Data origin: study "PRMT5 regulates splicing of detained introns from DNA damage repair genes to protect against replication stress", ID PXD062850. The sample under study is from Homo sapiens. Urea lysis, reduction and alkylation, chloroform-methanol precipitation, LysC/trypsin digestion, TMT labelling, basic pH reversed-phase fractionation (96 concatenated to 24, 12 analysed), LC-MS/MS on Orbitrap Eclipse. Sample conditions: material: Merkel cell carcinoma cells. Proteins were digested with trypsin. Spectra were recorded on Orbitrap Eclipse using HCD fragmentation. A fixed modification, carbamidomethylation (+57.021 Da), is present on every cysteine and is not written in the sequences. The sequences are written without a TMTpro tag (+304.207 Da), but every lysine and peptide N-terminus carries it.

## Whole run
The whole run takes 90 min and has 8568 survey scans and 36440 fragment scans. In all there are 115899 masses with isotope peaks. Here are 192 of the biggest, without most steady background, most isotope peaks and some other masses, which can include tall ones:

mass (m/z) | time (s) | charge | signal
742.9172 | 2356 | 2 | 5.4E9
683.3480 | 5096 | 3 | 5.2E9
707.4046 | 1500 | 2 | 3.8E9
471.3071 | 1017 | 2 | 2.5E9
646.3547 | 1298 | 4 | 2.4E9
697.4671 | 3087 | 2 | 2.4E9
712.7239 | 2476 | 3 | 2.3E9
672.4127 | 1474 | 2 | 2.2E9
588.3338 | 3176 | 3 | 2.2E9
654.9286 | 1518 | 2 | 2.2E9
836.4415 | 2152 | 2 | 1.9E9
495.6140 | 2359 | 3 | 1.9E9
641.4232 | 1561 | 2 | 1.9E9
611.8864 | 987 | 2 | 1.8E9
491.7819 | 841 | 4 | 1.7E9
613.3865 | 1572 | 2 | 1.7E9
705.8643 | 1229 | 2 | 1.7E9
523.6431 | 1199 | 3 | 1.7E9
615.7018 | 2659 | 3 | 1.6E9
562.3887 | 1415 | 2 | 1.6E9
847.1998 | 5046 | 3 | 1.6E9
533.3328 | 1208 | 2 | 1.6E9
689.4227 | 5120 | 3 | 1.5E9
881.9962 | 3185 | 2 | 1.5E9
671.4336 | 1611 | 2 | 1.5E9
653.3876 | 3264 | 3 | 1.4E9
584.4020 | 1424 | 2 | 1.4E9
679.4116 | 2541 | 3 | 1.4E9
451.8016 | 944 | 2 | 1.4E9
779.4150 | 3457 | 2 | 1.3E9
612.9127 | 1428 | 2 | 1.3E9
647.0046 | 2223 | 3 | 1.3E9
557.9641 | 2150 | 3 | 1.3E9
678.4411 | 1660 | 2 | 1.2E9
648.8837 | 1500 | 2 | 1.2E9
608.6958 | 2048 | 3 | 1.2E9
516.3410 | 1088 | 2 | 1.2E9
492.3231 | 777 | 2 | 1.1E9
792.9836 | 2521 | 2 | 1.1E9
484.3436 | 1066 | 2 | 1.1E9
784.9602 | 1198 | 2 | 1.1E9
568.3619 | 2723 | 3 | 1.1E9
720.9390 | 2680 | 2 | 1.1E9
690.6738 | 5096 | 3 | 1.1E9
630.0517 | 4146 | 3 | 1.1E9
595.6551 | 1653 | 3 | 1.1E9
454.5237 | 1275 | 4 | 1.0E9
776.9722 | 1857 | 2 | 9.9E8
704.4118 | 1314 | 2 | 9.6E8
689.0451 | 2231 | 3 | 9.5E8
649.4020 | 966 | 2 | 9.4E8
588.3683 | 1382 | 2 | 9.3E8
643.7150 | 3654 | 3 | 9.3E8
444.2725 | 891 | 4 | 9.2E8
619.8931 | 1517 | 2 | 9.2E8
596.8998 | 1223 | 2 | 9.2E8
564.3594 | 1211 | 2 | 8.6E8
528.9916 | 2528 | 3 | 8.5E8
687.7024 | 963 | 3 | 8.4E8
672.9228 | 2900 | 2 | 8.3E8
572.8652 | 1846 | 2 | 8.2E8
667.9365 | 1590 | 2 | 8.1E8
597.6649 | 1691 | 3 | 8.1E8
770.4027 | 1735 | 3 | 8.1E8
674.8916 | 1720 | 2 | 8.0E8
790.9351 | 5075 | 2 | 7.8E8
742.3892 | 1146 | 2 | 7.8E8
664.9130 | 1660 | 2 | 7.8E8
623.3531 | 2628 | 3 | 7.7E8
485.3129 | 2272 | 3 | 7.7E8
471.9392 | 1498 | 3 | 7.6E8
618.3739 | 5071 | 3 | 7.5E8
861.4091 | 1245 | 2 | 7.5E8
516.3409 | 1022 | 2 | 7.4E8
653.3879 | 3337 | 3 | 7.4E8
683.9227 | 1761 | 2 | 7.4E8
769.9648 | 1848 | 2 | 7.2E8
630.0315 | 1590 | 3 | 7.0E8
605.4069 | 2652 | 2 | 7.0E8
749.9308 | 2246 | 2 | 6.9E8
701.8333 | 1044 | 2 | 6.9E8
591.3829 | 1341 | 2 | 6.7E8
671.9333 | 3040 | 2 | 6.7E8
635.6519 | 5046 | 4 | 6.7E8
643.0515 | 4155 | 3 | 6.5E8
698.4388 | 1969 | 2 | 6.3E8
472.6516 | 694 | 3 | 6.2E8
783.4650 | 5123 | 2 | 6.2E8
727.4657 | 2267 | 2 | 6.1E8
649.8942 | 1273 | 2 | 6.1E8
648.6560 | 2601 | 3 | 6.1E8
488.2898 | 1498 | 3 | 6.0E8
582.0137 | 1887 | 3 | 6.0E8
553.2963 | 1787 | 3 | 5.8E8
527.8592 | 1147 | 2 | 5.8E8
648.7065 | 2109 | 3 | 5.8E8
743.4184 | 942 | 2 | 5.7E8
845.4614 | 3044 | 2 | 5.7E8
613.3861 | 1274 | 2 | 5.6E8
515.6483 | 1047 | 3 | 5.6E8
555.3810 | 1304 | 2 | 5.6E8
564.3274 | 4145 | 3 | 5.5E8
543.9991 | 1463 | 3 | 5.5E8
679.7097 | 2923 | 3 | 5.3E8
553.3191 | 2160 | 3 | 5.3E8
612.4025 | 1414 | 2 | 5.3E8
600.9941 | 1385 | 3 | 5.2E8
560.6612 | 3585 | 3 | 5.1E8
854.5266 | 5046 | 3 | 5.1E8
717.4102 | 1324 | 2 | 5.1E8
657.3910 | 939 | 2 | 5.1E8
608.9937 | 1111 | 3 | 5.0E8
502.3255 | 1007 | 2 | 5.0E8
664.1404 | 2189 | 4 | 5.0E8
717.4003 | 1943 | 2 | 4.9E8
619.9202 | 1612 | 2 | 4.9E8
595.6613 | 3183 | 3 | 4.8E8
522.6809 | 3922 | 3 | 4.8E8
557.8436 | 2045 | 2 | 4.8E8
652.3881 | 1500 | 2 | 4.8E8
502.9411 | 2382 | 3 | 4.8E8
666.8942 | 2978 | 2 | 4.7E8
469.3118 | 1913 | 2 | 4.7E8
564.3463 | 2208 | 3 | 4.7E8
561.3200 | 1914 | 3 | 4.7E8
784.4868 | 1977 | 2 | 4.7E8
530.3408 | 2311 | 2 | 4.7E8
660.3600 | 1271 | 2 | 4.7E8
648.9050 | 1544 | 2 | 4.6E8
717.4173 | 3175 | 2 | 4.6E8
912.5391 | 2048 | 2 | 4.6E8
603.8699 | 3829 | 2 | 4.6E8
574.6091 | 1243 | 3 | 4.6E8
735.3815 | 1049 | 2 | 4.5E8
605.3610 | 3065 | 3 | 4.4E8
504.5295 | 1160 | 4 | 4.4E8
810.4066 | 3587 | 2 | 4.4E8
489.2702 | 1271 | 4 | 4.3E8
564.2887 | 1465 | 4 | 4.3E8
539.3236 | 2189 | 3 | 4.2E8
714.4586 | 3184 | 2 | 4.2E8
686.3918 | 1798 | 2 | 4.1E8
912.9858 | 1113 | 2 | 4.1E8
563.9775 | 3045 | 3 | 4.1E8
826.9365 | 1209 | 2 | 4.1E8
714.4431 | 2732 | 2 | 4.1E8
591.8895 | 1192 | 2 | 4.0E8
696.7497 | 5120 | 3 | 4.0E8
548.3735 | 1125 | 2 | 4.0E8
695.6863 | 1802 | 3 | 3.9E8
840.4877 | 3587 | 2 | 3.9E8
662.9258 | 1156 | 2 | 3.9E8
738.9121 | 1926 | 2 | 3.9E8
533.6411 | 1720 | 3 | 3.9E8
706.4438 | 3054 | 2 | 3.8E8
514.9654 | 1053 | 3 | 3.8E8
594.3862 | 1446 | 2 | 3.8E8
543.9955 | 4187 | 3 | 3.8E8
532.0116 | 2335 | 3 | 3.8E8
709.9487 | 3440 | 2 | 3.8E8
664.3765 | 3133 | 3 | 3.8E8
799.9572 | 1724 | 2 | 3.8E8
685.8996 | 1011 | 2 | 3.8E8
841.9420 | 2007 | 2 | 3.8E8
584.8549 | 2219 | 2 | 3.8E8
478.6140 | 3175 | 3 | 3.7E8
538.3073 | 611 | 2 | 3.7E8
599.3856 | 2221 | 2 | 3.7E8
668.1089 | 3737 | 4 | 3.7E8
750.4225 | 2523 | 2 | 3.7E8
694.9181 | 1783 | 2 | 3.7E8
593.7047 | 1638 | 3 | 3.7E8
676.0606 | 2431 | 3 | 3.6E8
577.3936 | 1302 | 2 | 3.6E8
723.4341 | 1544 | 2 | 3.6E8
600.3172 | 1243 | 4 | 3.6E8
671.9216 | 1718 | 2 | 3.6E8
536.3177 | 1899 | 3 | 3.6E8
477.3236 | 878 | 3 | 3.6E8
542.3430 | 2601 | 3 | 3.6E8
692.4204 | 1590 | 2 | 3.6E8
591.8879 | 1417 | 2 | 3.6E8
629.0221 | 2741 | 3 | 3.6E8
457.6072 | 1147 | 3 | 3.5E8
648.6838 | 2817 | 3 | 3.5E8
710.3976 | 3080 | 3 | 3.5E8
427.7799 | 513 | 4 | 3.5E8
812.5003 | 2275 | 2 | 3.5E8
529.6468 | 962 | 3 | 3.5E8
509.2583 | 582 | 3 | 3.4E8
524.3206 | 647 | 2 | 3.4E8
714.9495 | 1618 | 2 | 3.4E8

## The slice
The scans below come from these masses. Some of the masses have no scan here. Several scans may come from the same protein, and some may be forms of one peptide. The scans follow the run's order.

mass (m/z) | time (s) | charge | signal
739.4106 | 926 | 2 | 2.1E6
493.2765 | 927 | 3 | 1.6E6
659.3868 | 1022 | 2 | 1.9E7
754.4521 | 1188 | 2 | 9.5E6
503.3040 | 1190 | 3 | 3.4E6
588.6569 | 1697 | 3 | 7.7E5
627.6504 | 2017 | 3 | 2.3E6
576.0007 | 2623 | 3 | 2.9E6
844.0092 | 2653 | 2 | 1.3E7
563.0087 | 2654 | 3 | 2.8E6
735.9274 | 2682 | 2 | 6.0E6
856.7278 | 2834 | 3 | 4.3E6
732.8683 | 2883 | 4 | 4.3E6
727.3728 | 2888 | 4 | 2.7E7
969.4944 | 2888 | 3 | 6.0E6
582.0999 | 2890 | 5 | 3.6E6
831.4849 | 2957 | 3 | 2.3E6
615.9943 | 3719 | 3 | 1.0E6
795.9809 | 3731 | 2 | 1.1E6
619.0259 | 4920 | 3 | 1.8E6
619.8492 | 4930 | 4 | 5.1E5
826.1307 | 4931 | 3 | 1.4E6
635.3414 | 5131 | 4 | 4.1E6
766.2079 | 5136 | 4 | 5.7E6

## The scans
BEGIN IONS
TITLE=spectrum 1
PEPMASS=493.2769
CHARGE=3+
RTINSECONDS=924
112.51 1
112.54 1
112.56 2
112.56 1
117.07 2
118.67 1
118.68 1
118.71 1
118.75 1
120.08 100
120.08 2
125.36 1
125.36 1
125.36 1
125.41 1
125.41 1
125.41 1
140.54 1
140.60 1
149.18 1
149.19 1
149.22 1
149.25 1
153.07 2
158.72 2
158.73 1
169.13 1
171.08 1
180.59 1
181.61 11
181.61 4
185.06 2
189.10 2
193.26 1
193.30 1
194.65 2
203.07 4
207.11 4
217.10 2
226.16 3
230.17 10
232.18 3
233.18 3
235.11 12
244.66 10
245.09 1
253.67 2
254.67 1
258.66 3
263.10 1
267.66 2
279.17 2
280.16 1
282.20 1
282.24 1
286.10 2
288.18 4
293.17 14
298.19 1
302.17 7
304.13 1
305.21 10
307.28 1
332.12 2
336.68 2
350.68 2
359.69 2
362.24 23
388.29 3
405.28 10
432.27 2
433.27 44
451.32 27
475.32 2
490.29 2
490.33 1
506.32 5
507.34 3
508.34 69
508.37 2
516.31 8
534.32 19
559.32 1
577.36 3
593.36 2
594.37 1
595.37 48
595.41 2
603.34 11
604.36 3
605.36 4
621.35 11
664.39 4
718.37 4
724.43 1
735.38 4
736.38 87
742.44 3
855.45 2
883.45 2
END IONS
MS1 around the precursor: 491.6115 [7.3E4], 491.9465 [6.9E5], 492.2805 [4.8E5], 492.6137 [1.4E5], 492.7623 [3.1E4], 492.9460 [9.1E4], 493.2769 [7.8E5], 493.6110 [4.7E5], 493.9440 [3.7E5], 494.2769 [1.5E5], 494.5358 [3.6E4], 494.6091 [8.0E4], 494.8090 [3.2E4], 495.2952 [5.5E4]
Rank 1: GATSDFSGK
Estimated probability: 99%
Runners-up: none in contention
Ion assignments: 120.08 = Imm-F; 185.06 = SD-H2O internal; 203.07 = SD internal; 207.11 = FS-CO internal; 217.10 = FS-H2O internal; 226.16 = y_1++; 235.11 = FS internal; 254.67 = y_2++; 263.10 = DF internal; 298.19 = y_3++; 305.21 = whole tag; 362.24 = b_1; 405.28 = a_2; 433.27 = b_2; 451.32 = y_1; 490.33 = y_2-H2O; 506.32 = a_3; 508.34 = y_2; 516.31 = b_3-H2O; 534.32 = b_3; 577.36 = y_3-H2O; 593.36 = a_4; 595.37 = y_3; 603.34 = b_4-H2O; 621.35 = b_4; 718.37 = b_5-H2O; 724.43 = y_4-H2O; 736.38 = b_5; 742.44 = y_4; 855.45 = a_6; 883.45 = b_6

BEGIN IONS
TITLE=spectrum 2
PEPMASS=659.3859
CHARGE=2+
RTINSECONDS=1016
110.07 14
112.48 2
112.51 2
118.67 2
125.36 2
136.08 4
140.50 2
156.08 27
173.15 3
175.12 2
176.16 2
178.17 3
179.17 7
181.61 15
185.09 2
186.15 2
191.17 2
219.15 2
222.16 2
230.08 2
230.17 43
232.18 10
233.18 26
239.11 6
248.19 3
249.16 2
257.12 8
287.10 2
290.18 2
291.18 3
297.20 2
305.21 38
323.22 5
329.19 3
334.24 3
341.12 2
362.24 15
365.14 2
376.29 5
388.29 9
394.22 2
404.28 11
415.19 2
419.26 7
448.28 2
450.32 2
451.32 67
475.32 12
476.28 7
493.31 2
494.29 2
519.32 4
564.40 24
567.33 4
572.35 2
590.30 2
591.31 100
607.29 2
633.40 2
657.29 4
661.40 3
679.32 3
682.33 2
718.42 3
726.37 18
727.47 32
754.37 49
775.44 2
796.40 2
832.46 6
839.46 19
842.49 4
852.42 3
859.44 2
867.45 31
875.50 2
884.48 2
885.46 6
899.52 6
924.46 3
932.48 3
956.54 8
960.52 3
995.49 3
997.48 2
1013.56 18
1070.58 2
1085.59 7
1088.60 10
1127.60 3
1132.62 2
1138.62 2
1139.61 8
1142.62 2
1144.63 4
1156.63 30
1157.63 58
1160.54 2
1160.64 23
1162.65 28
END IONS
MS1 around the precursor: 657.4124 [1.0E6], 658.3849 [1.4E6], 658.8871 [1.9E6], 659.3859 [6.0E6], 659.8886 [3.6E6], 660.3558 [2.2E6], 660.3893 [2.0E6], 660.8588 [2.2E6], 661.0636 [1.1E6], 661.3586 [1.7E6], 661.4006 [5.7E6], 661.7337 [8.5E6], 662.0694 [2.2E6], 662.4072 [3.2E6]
Rank 1: GGGDYLK
Estimated probability: 99%
Runners-up: none in contention
Ion assignments: 136.08 = Imm-Y; 230.08 = GGD internal; 305.21 = whole tag; 334.24 = a_1; 362.24 = b_1; 419.26 = b_2; 448.28 = a_3; 451.32 = y_1; 476.28 = b_3; 564.40 = y_2; 591.31 = b_4; 726.37 = a_5; 727.47 = y_3; 754.37 = b_5; 839.46 = a_6; 842.49 = y_4; 867.45 = b_6; 899.52 = y_5; 956.54 = y_6

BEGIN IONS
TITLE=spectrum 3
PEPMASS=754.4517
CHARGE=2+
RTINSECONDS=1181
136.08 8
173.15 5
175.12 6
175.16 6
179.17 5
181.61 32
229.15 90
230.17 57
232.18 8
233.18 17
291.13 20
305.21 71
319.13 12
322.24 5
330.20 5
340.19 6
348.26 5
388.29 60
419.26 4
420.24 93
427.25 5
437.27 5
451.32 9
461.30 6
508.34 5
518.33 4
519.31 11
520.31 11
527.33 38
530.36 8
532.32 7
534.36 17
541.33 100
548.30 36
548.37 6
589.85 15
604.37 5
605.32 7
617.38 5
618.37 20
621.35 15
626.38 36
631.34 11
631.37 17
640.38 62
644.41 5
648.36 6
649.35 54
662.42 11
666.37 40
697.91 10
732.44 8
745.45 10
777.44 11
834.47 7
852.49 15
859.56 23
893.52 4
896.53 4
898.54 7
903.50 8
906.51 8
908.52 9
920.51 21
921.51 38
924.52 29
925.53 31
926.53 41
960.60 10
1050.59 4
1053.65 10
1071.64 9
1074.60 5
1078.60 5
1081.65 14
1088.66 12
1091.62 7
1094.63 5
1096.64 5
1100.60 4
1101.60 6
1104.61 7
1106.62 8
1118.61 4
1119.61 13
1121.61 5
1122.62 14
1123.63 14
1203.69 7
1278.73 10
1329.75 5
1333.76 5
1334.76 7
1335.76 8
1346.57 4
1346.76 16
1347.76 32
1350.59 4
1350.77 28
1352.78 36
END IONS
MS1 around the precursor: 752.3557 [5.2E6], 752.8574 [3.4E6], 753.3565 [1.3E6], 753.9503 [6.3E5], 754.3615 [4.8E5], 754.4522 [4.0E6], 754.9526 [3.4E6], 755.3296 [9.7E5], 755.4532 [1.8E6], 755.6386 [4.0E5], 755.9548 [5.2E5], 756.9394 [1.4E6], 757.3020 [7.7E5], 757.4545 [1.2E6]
Rank 1: DQTKPTPL
Estimated probability: 99%
Runners-up: none in contention
Ion assignments: 229.15 = y_2; 305.21 = whole tag; 330.20 = y_3; 420.24 = b_1; 427.25 = y_4; 520.31 = a_2; 532.32 = b_4-H2O++; 541.33 = b_4++; 548.30 = b_2; 589.85 = b_5++; 621.35 = a_3; 631.34 = b_3-H2O; 631.37 = b_6-H2O++; 640.38 = b_6++; 644.41 = QTK-H2O internal; 649.35 = b_3; 662.42 = QTK internal; 745.45 = p-H2O++; 859.56 = y_5; 960.60 = y_6; 1053.65 = a_4; 1071.64 = y_7-NH3; 1081.65 = b_4; 1088.66 = y_7

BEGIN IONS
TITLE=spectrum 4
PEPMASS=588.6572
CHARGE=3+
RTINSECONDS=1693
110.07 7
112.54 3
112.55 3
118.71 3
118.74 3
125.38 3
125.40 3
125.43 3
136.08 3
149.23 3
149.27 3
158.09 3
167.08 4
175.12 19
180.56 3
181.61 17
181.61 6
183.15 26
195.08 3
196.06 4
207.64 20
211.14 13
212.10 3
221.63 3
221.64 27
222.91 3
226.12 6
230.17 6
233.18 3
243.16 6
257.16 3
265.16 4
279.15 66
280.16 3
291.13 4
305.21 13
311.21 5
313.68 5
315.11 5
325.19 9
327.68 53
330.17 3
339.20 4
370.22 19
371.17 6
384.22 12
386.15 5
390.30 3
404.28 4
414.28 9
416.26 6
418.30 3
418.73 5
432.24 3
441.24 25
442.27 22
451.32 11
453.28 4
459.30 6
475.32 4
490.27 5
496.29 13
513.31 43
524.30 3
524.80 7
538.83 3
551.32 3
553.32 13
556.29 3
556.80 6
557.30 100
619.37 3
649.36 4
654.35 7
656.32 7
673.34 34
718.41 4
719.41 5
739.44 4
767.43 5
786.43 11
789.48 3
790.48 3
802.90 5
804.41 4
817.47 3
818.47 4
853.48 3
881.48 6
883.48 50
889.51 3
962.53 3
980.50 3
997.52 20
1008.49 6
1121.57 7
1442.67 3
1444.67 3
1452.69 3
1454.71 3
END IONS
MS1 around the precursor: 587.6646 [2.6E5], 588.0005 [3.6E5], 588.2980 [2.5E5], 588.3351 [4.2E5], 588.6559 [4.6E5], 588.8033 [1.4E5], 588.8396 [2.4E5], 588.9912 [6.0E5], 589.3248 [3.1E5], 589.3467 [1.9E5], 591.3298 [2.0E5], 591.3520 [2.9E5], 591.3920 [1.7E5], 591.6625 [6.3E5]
Rank 1: HDPLNPLCPGAIR
Estimated probability: 99%
Runners-up: none in contention
Ion assignments: 110.07 = Imm-H; 158.09 = y_1-NH3; 175.12 = y_1; 183.15 = PL-CO internal; 211.14 = PL internal; 212.10 = NP internal; 221.64 = b_1++; 226.12 = PGA internal; 257.16 = y_5++; 279.15 = b_2++; 305.21 = whole tag; 315.11 = CPG internal; 325.19 = PLN internal; 327.68 = b_3++; 339.20 = PGAI internal; 371.17 = PLC internal; 384.22 = b_4++; 386.15 = CPGA internal; 414.28 = a_1; 416.26 = y_4; 432.24 = b_5-H2O++; 441.24 = b_5++; 442.27 = b_1; 496.29 = y_5-NH3; 513.31 = y_5; 557.30 = b_2; 654.35 = b_3; 656.32 = y_6-NH3; 673.34 = y_6; 739.44 = a_4; 767.43 = b_4; 786.43 = y_7; 853.48 = a_5; 881.48 = b_5; 883.48 = y_8; 980.50 = y_9-NH3; 997.52 = y_9

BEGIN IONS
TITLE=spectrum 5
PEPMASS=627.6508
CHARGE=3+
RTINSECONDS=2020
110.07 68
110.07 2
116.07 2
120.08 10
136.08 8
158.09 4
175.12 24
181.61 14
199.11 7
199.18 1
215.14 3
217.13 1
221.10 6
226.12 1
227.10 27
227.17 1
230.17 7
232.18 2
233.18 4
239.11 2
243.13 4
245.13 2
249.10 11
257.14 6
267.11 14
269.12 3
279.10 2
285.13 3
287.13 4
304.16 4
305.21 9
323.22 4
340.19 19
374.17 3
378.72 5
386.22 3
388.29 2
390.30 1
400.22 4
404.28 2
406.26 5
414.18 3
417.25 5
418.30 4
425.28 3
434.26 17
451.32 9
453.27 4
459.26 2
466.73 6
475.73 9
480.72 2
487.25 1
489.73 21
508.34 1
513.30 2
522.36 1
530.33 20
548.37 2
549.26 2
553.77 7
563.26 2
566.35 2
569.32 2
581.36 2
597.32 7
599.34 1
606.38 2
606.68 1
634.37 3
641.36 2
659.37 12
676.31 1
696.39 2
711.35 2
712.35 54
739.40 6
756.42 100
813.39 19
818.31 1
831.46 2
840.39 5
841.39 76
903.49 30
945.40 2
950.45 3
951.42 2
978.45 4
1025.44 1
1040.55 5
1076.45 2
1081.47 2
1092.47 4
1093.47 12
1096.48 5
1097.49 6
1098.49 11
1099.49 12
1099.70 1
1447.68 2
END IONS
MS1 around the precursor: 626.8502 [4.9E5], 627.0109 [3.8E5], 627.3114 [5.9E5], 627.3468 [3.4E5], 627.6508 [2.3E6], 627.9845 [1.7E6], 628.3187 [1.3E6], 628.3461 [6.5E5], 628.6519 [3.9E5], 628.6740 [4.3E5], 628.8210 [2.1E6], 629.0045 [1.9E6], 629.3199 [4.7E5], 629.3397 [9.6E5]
Rank 1: EYDEHFPEIIER
Estimated probability: 99%
Runners-up: none in contention
Ion assignments: 110.07 = Imm-H; 120.08 = Imm-F; 136.08 = Imm-Y; 158.09 = y_1-NH3; 175.12 = y_1; 199.11 = PE-CO internal; 199.18 = II-CO internal; 215.14 = EI-CO internal; 217.13 = FP-CO internal; 227.10 = PE internal; 227.17 = II internal; 239.11 = EH-CO internal; 243.13 = EI internal; 245.13 = FP internal; 249.10 = EH-H2O internal; 257.14 = HF-CO internal; 267.11 = EH internal; 279.10 = YD internal; 285.13 = HF internal; 287.13 = y_2-NH3; 304.16 = y_2; 305.21 = whole tag; 340.19 = PEI internal; 374.17 = FPE internal; 378.72 = y_6++; 400.22 = y_3-NH3; 406.26 = a_1; 414.18 = EHF internal; 417.25 = y_3; 434.26 = b_1; 453.27 = PEII internal; 480.72 = b_5-H2O++; 487.25 = FPEI internal; 489.73 = b_5++; 513.30 = y_4-NH3; 530.33 = y_4; 563.26 = b_6++; 569.32 = a_2; 597.32 = b_2; 641.36 = y_5-H2O; 659.37 = y_5; 676.31 = b_8++; 712.35 = b_3; 739.40 = y_6-NH3; 756.42 = y_6; 813.39 = a_4; 841.39 = b_4; 903.49 = y_7; 950.45 = a_5; 978.45 = b_5; 1040.55 = y_8; 1447.68 = y_11

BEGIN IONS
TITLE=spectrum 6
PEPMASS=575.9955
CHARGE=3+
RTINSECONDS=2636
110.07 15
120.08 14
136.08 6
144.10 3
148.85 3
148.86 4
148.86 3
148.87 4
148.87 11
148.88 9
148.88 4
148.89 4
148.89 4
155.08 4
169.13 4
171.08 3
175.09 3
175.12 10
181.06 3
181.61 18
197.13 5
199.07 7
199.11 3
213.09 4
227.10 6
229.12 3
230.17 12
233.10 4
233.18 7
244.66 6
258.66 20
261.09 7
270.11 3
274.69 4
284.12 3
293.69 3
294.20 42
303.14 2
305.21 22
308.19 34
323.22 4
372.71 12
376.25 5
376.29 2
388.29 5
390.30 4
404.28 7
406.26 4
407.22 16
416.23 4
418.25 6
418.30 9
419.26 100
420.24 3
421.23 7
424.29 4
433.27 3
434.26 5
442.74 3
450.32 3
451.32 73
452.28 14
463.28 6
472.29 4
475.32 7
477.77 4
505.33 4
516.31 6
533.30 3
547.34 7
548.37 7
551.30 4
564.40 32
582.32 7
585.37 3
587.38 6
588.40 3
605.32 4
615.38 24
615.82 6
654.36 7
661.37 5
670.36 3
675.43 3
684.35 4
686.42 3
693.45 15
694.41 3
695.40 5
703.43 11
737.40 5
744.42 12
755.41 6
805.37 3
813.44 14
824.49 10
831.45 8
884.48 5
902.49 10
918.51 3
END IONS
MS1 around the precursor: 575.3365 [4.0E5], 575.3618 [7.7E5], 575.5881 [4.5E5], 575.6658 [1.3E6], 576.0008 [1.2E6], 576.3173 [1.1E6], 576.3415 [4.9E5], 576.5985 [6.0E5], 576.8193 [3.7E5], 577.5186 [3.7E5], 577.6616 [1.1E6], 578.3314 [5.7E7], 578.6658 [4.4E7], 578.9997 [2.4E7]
Rank 1: NPVESAMELK
Estimated probability: 99%
Runners-up: none in contention
Ion assignments: 305.21 = whole tag; 419.26 = b_1; 451.32 = y_1; 516.31 = b_2; 564.40 = y_2; 587.38 = a_3; 615.38 = b_3; 654.36 = y_9++; 675.43 = y_3-H2O; 693.45 = y_3; 744.42 = b_4; 813.44 = b_5-H2O; 824.49 = y_4; 831.45 = b_5; 884.48 = b_6-H2O; 902.49 = b_6

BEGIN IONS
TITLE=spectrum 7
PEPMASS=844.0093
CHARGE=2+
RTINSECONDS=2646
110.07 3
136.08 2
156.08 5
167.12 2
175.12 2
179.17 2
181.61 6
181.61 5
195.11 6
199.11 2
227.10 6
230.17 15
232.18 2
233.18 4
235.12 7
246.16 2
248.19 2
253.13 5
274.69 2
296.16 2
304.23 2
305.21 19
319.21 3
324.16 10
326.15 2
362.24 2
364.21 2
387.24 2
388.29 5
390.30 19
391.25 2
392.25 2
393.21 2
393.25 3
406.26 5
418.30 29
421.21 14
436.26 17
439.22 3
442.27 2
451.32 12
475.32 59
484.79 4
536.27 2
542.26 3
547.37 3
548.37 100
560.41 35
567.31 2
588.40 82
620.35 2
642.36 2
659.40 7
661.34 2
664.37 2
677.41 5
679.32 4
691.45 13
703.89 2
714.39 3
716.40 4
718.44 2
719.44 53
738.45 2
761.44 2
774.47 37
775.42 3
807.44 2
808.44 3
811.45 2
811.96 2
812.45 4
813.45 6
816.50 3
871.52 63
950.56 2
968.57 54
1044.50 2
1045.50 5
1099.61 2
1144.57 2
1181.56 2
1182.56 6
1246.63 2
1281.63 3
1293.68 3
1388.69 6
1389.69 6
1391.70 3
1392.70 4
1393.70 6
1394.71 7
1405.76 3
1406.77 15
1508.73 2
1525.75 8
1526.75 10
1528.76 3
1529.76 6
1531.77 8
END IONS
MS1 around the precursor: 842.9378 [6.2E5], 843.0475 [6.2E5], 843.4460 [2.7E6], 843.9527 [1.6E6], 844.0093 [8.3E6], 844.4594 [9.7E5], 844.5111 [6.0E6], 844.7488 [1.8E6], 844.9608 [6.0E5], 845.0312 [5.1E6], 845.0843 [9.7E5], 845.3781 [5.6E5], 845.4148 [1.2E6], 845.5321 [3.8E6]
Rank 1: LGLMPPPEPK
Estimated probability: 99%
Runners-up: none in contention
Ion assignments: 167.12 = PP-CO internal; 195.11 = PP internal; 199.11 = PE-CO internal; 227.10 = PE internal; 305.21 = whole tag; 324.16 = PPE internal; 326.15 = MPP internal; 390.30 = a_1; 418.30 = b_1; 421.21 = PPPE internal; 436.26 = y_5++; 451.32 = y_1; 475.32 = b_2; 484.79 = y_6++; 548.37 = y_2; 560.41 = a_3; 588.40 = b_3; 659.40 = y_3-H2O; 677.41 = y_3; 691.45 = a_4; 719.44 = b_4; 774.47 = y_4; 816.50 = b_5; 871.52 = y_5; 950.56 = y_6-H2O; 968.57 = y_6; 1099.61 = y_7

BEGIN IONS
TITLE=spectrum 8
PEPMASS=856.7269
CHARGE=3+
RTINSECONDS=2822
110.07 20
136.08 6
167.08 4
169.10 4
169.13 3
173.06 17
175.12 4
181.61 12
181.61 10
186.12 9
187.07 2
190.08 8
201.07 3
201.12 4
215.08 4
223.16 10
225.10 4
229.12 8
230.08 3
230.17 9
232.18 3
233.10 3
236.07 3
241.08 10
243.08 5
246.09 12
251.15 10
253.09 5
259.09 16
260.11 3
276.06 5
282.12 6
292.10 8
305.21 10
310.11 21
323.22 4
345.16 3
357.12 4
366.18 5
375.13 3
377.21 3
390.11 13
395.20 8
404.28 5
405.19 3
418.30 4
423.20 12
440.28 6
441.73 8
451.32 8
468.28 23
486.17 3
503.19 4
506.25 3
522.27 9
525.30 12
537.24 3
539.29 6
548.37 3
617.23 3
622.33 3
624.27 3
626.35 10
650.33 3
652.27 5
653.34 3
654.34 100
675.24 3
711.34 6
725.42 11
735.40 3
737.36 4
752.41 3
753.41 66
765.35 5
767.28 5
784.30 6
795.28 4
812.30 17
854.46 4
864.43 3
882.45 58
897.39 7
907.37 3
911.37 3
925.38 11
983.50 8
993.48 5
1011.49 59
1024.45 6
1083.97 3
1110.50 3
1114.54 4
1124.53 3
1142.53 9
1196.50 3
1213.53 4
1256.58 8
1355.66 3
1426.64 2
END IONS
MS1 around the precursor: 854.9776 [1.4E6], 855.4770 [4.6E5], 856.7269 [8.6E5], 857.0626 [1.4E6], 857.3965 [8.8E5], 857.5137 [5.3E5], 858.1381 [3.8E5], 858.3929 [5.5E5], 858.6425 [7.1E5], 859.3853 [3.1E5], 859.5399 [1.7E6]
Rank 1: YGEVEEMNVCDNLGDHLVGN
Estimated probability: 99%
Runners-up: none in contention
Ion assignments: 110.07 = Imm-H; 136.08 = Imm-Y; 173.06 = y_2-NH3; 187.07 = GE internal; 190.08 = y_2; 201.12 = EV-CO internal; 223.16 = HL-CO internal; 225.10 = DH-CO internal; 229.12 = EV internal; 230.08 = DN internal; 241.08 = EE-H2O internal; 246.09 = MN internal; 251.15 = HL internal; 253.09 = DH internal; 259.09 = EE internal; 260.11 = VC internal; 276.06 = CD internal; 305.21 = whole tag; 310.11 = GDH internal; 345.16 = MNV internal; 357.12 = EMN-H2O internal; 366.18 = DHL internal; 375.13 = EMN internal; 390.11 = CDN internal; 423.20 = LGDH internal; 440.28 = a_1; 468.28 = b_1; 503.19 = CDNL internal; 522.27 = y_5-NH3; 525.30 = b_2; 539.29 = y_5; 626.35 = a_3; 654.34 = b_3; 711.34 = y_7; 725.42 = a_4; 735.40 = b_4-H2O; 753.41 = b_4; 854.46 = a_5; 882.45 = b_5; 983.50 = a_6; 993.48 = b_6-H2O; 1011.49 = b_6; 1083.97 = b_16++; 1114.54 = a_7; 1124.53 = b_7-H2O; 1142.53 = b_7; 1196.50 = y_11-NH3; 1213.53 = y_11; 1256.58 = b_8; 1355.66 = b_9; 1426.64 = y_13

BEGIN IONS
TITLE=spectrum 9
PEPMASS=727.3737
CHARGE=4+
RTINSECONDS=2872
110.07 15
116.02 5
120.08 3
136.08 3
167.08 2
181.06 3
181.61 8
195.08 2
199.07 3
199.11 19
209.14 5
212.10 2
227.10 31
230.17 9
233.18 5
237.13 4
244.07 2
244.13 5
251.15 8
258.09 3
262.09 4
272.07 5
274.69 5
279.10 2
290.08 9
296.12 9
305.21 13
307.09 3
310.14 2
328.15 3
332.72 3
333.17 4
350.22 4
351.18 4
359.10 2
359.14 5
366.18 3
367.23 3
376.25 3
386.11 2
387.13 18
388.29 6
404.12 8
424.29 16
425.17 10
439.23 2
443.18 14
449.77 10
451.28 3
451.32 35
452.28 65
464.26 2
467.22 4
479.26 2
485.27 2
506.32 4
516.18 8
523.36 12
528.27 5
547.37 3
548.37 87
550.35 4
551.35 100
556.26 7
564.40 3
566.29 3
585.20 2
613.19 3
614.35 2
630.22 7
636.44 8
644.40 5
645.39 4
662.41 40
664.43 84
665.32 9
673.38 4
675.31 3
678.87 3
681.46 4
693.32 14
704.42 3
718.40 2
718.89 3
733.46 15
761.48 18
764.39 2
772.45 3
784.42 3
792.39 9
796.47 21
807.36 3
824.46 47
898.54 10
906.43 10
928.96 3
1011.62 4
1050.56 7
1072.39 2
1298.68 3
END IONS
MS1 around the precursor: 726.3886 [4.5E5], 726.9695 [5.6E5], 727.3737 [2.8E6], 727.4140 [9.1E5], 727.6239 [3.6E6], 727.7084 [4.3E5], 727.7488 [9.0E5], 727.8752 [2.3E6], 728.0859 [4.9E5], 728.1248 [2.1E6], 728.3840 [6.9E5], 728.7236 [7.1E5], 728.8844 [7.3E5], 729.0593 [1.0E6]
Rank 1: FVLCPECENPETDLHVNPK
Estimated probability: 99%
Runners-up: none in contention
Ion assignments: 110.07 = Imm-H; 120.08 = Imm-F; 199.11 = PE-CO internal; 209.14 = HV-CO internal; 212.10 = NP internal; 227.10 = PE internal; 237.13 = HV internal; 251.15 = LH internal; 258.09 = CP internal; 262.09 = EC-CO internal; 272.07 = EC-H2O internal; 274.69 = y_2++; 290.08 = EC internal; 305.21 = whole tag; 310.14 = PET-H2O internal; 328.15 = PET internal; 350.22 = LHV internal; 351.18 = HVN internal; 366.18 = DLH internal; 386.11 = CEN-H2O internal; 387.13 = CPE internal; 404.12 = CEN internal; 424.29 = a_1; 443.18 = PETD internal; 449.77 = y_5++; 451.32 = y_1; 452.28 = b_1; 464.26 = LHVN internal; 467.22 = TDLH internal; 485.27 = y_10+++; 506.32 = y_6++; 516.18 = PECE internal; 523.36 = a_2; 548.37 = y_2; 551.35 = b_2; 556.26 = PETDL internal; 566.29 = y_12+++; 614.35 = y_8++; 630.22 = PECEN internal; 636.44 = a_3; 644.40 = y_3-H2O; 645.39 = y_3-NH3; 662.41 = y_3; 664.43 = b_3; 678.87 = y_9++; 693.32 = PETDLH internal; 718.40 = y_10-H2O++; 718.89 = y_10-NH3++; 761.48 = y_4; 784.42 = y_11++; 796.47 = a_4; 824.46 = b_4; 898.54 = y_5; 928.96 = y_13++; 1011.62 = y_6; 1050.56 = b_6

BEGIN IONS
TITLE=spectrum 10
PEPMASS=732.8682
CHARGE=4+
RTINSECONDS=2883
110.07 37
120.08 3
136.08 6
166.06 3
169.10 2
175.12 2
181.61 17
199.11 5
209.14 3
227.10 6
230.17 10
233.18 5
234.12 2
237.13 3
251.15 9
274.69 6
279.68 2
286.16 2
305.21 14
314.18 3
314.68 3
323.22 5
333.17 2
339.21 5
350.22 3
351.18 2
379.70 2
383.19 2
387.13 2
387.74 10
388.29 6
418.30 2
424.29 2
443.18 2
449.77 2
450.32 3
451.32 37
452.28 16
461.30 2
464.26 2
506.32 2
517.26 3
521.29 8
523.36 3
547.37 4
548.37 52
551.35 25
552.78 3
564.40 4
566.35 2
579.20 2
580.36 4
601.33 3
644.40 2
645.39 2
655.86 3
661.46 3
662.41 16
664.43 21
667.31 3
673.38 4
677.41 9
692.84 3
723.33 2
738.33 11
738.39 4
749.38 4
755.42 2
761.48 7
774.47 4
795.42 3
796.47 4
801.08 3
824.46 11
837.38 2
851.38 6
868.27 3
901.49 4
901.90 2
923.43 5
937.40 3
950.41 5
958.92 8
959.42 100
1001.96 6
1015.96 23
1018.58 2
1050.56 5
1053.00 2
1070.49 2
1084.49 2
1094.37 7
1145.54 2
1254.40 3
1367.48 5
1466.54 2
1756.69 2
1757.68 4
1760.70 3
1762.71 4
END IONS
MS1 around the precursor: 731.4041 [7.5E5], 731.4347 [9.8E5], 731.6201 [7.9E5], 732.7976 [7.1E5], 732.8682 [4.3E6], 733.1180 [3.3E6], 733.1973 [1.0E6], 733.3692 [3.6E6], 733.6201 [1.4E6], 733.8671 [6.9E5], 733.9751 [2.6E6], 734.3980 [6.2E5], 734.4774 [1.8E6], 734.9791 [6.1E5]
Against scan 9, the neutral mass is about 21.98 Da heavier. Recurring here: scan 9's b_6, y_1, y_2, y_2++, y_3, y_4, y_5++ and y_6++. Moved by the same mass, divided by the ion's charge: scan 9's y_11++ to 795.42.
Rank 1: FVLCPECENPETDLHVNPK + a sodium ion in place of a proton (+21.982 Da) (site open)
Estimated probability: 90%
Runners-up: none in contention
Ion assignments: 110.07 = Imm-H; 120.08 = Imm-F; 274.69 = y_2++; 305.21 = whole tag; 350.22 = LHV internal; 351.18 = HVN internal; 387.13 = CPE internal; 424.29 = a_1; 449.77 = y_5++; 451.32 = y_1; 452.28 = b_1; 464.26 = LHVN internal; 506.32 = y_6++; 523.36 = a_2; 548.37 = y_2; 551.35 = b_2; 644.40 = y_3-H2O; 645.39 = y_3-NH3; 662.41 = y_3; 664.43 = b_3; 738.39 = y_10++; 761.48 = y_4; 795.42 = y_11++; 796.47 = a_4; 824.46 = b_4; 1050.56 = b_6; 1053.00 = y_15++; 1084.49 = b_15++

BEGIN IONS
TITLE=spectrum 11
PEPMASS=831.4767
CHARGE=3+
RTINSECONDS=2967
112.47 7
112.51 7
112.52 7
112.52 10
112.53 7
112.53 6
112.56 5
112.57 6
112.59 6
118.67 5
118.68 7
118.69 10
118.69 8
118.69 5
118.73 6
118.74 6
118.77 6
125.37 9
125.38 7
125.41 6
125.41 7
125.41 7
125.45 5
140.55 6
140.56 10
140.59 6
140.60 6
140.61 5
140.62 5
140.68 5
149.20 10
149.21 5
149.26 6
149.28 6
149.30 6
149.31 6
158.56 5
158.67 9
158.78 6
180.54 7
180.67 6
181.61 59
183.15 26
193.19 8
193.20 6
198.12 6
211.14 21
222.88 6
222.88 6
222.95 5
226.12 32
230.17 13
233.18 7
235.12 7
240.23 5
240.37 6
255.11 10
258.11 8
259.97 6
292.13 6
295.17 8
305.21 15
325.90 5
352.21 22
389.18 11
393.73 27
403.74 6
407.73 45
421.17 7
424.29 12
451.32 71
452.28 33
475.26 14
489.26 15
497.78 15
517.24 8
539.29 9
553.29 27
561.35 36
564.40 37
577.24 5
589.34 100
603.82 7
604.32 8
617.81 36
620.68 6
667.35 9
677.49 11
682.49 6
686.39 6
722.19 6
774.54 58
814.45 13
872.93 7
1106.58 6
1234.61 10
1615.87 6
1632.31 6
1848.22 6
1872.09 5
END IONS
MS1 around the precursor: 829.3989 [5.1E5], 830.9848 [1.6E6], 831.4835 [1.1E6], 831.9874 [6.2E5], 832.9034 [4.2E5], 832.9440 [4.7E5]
Rank 1: FHPQYQEVNGTLPLIK
Estimated probability: 99%
Runners-up: none in contention
Ion assignments: 183.15 = LP-CO internal; 198.12 = PQ-CO internal; 211.14 = LP internal; 226.12 = PQ internal; 235.12 = HP internal; 258.11 = QE internal; 292.13 = QY internal; 295.17 = b_2++; 305.21 = whole tag; 389.18 = PQY internal; 407.73 = b_4++; 421.17 = YQE internal; 424.29 = a_1; 451.32 = y_1; 452.28 = b_1; 489.26 = b_5++; 517.24 = PQYQ internal; 553.29 = b_6++; 561.35 = a_2; 564.40 = y_2; 589.34 = b_2; 617.81 = b_7++; 667.35 = b_8++; 677.49 = y_3; 686.39 = b_3; 774.54 = y_4; 814.45 = b_4; 1234.61 = b_7

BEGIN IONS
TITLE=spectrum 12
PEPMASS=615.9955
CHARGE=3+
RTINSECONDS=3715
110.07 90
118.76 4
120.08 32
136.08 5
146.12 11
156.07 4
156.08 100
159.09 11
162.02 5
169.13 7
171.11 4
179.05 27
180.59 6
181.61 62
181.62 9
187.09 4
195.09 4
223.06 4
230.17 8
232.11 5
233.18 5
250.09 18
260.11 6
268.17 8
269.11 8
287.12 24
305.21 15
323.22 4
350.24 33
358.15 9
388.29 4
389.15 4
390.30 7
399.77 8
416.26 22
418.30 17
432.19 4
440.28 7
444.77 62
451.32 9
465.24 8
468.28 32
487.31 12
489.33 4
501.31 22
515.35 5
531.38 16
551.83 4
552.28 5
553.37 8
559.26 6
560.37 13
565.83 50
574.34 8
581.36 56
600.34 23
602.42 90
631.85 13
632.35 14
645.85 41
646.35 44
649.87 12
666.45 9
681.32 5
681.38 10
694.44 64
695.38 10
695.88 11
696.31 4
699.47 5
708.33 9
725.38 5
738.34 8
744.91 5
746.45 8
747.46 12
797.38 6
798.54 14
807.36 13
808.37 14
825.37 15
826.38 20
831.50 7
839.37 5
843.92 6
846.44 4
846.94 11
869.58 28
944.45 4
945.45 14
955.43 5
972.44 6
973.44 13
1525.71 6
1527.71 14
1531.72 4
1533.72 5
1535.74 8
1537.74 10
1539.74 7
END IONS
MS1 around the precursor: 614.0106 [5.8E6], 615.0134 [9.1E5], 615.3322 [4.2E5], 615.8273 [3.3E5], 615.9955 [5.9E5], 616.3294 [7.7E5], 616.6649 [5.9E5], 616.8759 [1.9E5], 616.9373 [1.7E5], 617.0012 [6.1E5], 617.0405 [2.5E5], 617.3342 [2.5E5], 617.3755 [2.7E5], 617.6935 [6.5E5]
Rank 1: YLLHGLECVVAMH
Estimated probability: 99%
Runners-up: none in contention
Ion assignments: 110.07 = Imm-H; 136.08 = Imm-Y; 156.08 = y_1; 269.11 = y_2-H2O; 287.12 = y_2; 305.21 = whole tag; 358.15 = y_3; 389.15 = ECV internal; 416.26 = b_4++; 440.28 = a_1; 444.77 = b_5++; 468.28 = b_1; 501.31 = b_6++; 553.37 = a_2; 565.83 = b_7++; 581.36 = b_2; 645.85 = b_8++; 646.35 = b_8++ iso1; 666.45 = a_3; 694.44 = b_3; 695.38 = b_9++; 695.88 = b_9++ iso1; 744.91 = b_10++; 831.50 = b_4

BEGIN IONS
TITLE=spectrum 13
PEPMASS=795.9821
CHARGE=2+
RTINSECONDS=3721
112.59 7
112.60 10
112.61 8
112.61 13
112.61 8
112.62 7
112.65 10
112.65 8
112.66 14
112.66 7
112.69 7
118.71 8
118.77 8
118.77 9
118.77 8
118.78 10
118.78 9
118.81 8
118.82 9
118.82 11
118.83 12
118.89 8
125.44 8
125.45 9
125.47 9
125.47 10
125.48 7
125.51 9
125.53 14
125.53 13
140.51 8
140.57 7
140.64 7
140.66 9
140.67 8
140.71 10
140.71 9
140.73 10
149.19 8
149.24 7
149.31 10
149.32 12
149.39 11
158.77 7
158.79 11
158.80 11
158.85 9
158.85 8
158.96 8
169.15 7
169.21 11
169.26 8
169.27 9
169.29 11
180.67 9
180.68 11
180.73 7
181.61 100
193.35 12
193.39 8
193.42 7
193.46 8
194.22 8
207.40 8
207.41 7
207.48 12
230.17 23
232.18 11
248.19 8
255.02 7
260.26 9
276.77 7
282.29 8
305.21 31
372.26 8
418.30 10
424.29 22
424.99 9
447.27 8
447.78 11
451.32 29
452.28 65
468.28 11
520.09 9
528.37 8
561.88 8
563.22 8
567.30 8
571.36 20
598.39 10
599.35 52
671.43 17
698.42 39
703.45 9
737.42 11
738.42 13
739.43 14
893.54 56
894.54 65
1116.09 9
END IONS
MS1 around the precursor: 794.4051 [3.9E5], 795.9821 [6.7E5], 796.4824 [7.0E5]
Rank 1: FFVPPTFK
Estimated probability: 90%
Runners-up: none in contention
Ion assignments: 305.21 = whole tag; 424.29 = a_1; 447.27 = y_5++; 451.32 = y_1; 452.28 = b_1; 571.36 = a_2; 598.39 = y_2; 599.35 = b_2; 698.42 = b_3; 893.54 = y_5

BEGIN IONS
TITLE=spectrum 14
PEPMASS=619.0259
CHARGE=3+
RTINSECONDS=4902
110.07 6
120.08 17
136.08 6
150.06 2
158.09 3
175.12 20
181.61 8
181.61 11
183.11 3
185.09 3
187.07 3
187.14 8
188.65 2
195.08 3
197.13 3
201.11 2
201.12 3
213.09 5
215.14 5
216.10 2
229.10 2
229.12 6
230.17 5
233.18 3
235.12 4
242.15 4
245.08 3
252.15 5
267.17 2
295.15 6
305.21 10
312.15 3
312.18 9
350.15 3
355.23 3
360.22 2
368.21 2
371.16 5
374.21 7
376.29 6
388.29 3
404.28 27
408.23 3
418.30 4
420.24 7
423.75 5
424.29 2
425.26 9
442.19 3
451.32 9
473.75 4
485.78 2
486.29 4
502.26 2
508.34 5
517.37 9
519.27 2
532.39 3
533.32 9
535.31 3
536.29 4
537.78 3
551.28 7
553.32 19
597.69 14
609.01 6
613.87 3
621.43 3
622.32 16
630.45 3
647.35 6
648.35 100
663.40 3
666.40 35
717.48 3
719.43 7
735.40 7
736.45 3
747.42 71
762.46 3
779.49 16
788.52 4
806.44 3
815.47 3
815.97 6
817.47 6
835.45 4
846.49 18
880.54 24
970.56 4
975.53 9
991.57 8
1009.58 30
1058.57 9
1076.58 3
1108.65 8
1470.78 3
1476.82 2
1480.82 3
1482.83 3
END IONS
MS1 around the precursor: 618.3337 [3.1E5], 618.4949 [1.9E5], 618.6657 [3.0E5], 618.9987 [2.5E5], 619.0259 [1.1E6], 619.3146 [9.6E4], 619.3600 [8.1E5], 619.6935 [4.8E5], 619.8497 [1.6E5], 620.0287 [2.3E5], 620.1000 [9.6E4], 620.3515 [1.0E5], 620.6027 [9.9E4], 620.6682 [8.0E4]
Rank 1: VEDVVETLLQLHR
Estimated probability: 99%
Runners-up: none in contention
Ion assignments: 110.07 = Imm-H; 158.09 = y_1-NH3; 175.12 = y_1; 187.14 = TL-CO internal; 197.13 = TL-H2O internal; 201.12 = VE-CO internal; 215.14 = TL internal; 229.12 = VE internal; 242.15 = LQ internal; 245.08 = ED internal; 295.15 = y_2-NH3; 305.21 = whole tag; 312.18 = y_2; 355.23 = LLQ internal; 376.29 = a_1; 404.28 = b_1; 408.23 = y_3-NH3; 425.26 = y_3; 533.32 = b_2; 535.31 = y_4-H2O; 536.29 = y_4-NH3; 553.32 = y_4; 648.35 = b_3; 666.40 = y_5; 719.43 = a_4; 747.42 = b_4; 762.46 = y_6-NH3; 779.49 = y_6; 846.49 = b_5; 880.54 = y_7; 975.53 = b_6; 991.57 = y_8-H2O; 1009.58 = y_8; 1058.57 = b_7-H2O; 1076.58 = b_7; 1108.65 = y_9

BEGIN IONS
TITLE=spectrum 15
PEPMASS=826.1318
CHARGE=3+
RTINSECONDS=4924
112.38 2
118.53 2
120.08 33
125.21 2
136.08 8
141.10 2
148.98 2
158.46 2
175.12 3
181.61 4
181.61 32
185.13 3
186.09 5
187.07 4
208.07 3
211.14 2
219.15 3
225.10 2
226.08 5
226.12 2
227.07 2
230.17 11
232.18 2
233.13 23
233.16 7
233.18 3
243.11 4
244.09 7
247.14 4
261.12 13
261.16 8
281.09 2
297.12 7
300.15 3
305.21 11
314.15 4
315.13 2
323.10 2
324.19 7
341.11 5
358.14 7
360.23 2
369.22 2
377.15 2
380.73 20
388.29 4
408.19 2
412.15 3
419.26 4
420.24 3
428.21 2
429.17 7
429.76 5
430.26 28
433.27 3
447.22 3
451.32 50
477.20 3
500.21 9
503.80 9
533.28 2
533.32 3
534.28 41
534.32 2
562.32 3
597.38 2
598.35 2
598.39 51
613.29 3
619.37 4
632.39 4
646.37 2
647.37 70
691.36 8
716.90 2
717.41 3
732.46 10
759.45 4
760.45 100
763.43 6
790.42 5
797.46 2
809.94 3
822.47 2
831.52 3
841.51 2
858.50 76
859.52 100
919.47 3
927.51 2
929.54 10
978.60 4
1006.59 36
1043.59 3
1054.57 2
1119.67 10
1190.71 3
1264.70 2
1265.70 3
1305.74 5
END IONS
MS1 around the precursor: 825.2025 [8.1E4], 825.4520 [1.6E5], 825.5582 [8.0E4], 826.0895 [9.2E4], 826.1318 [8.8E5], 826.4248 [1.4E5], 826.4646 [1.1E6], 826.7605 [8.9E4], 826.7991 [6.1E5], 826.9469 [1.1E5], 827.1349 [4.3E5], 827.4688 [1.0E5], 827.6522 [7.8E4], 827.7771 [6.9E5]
Rank 1: NDLIVFLADQNAPYFK
Estimated probability: 99%
Runners-up: none in contention
Ion assignments: 120.08 = Imm-F; 136.08 = Imm-Y; 185.13 = LA internal; 186.09 = NA internal; 187.07 = AD internal; 219.15 = VF-CO internal; 233.13 = PY-CO internal; 233.16 = FL-CO internal; 243.11 = QN internal; 244.09 = DQ internal; 247.14 = VF internal; 261.12 = PY internal; 261.16 = FL internal; 300.15 = LAD internal; 305.21 = whole tag; 314.15 = QNA internal; 315.13 = ADQ internal; 358.14 = DQN internal; 360.23 = IVF internal; 408.19 = PYF internal; 419.26 = b_1; 428.21 = LADQ internal; 429.17 = ADQN internal; 429.76 = y_4++; 447.22 = FLAD internal; 451.32 = y_1; 534.28 = b_2; 598.39 = y_2; 619.37 = a_3; 647.37 = b_3; 732.46 = a_4; 760.45 = b_4; 831.52 = a_5; 841.51 = b_5-H2O; 858.50 = y_4; 859.52 = b_5; 929.54 = y_5; 978.60 = a_6; 1006.59 = b_6; 1043.59 = y_6; 1119.67 = b_7; 1190.71 = b_8; 1305.74 = b_9

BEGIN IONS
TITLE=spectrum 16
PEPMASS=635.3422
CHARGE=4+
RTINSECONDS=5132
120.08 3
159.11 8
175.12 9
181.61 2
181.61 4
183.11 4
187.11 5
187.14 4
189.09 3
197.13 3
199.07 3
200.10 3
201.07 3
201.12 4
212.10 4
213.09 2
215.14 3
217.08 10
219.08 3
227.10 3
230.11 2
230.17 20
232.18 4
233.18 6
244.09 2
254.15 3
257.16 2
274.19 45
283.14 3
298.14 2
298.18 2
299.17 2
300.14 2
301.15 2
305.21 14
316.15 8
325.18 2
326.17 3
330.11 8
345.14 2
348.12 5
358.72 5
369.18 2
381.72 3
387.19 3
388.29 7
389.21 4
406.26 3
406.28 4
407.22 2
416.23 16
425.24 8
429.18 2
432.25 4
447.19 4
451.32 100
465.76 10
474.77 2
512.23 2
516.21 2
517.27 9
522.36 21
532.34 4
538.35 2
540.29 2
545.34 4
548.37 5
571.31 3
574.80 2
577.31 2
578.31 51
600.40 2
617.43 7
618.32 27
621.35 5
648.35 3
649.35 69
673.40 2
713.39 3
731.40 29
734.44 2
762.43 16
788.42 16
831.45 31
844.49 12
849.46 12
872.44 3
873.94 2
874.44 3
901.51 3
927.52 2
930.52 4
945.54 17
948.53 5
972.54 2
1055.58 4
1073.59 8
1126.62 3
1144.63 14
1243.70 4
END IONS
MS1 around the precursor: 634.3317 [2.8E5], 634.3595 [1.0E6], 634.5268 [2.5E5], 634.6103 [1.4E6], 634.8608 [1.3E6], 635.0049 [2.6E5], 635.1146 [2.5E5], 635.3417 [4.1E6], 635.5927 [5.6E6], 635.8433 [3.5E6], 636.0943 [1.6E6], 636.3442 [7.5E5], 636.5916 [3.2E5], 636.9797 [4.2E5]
Rank 1: TGDAISVMSEVAQTLLTQDVR
Estimated probability: 99%
Runners-up: none in contention
Ion assignments: 159.11 = SV-CO internal; 175.12 = y_1; 183.11 = IS-H2O internal; 187.11 = SV internal; 187.14 = TL-CO internal; 189.09 = SE-CO internal; 197.13 = TL-H2O internal; 199.07 = SE-H2O internal; 200.10 = AQ internal; 201.07 = MS-H2O internal; 201.12 = IS internal; 212.10 = QT-H2O internal; 215.14 = TL internal; 217.08 = SE internal; 219.08 = MS internal; 230.11 = QT internal; 244.09 = QD internal; 257.16 = y_2-NH3; 274.19 = y_2; 298.14 = SEV-H2O internal; 299.17 = VAQ internal; 301.15 = y_5-NH3++; 305.21 = whole tag; 316.15 = SEV internal; 330.11 = MSE-H2O internal; 345.14 = TQD internal; 348.12 = MSE internal; 387.19 = DAIS internal; 389.21 = y_3; 406.26 = b_1; 447.19 = VMSE internal; 517.27 = y_4; 578.31 = b_3; 618.32 = y_5; 621.35 = a_4; 649.35 = b_4; 713.39 = y_6-H2O; 731.40 = y_6; 734.44 = a_5; 762.43 = b_5; 831.45 = b_6-H2O; 844.49 = y_7; 849.46 = b_6; 927.52 = y_8-H2O; 930.52 = b_7-H2O; 945.54 = y_8; 948.53 = b_7; 1055.58 = y_9-H2O; 1073.59 = y_9; 1126.62 = y_10-H2O; 1144.63 = y_10; 1243.70 = y_11

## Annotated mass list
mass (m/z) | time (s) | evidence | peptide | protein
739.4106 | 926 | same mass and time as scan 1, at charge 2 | GATSDFSGK | SACS
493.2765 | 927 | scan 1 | GATSDFSGK | SACS
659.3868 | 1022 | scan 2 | GGGDYLK | AGPAT1
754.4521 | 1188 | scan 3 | DQTKPTPL | PRPF3
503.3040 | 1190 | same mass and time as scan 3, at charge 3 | DQTKPTPL | PRPF3
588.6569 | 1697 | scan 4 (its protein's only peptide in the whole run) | HDPLNPLCPGAIR | GALT (rests on one peptide)
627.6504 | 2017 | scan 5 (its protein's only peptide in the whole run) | EYDEHFPEIIER | MAGED4 (rests on one peptide)
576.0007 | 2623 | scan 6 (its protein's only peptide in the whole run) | NPVESAMELK | KAT14 (rests on one peptide)
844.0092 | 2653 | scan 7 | LGLMPPPEPK | PRPF3
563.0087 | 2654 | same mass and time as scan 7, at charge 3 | LGLMPPPEPK | PRPF3
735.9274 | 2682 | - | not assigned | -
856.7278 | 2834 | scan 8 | YGEVEEMNVCDNLGDHLVGN | U2AF1
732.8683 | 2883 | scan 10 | FVLCPECENPETDLHVNPK + a sodium ion in place of a proton (+21.982 Da) (site open) | EIF5
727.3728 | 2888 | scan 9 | FVLCPECENPETDLHVNPK | EIF5
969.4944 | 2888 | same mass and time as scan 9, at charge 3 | FVLCPECENPETDLHVNPK | EIF5
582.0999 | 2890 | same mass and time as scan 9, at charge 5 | FVLCPECENPETDLHVNPK | EIF5
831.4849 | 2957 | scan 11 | FHPQYQEVNGTLPLIK | SACS
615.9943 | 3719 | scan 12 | YLLHGLECVVAMH | EIF5
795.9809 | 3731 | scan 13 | FFVPPTFK | SACS
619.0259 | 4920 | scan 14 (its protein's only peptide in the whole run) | VEDVVETLLQLHR | NSMAF (rests on one peptide)
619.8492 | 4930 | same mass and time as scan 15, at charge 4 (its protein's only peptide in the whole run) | NDLIVFLADQNAPYFK | ITFG1 (rests on one peptide)
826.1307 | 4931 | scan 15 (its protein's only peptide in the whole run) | NDLIVFLADQNAPYFK | ITFG1 (rests on one peptide)
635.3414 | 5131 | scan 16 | TGDAISVMSEVAQTLLTQDVR | AGPAT1
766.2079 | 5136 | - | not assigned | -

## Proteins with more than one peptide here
- Scans 1, 11 and 13: 3 peptides of Sacsin (SACS, Q9NZJ4). These scans cover residues 435-443, 3666-3681 and 4432-4439 of its 4579 residues.
- Scans 2 and 16: 2 peptides of 1-acyl-sn-glycerol-3-phosphate acyltransferase alpha (AGPAT1, Q99943). These scans cover residues 152-172 and 271-277 of its 283 residues.
- Scans 3 and 7: 2 peptides of U4/U6 small nuclear ribonucleoprotein Prp3 (PRPF3, O43395). These scans cover residues 249-256 and 466-475 of its 683 residues.
- Scans 9, 10 and 12: 2 peptides of Eukaryotic translation initiation factor 5 (EIF5, P55010). These scans cover residues 96-114 and 313-325 of its 431 residues.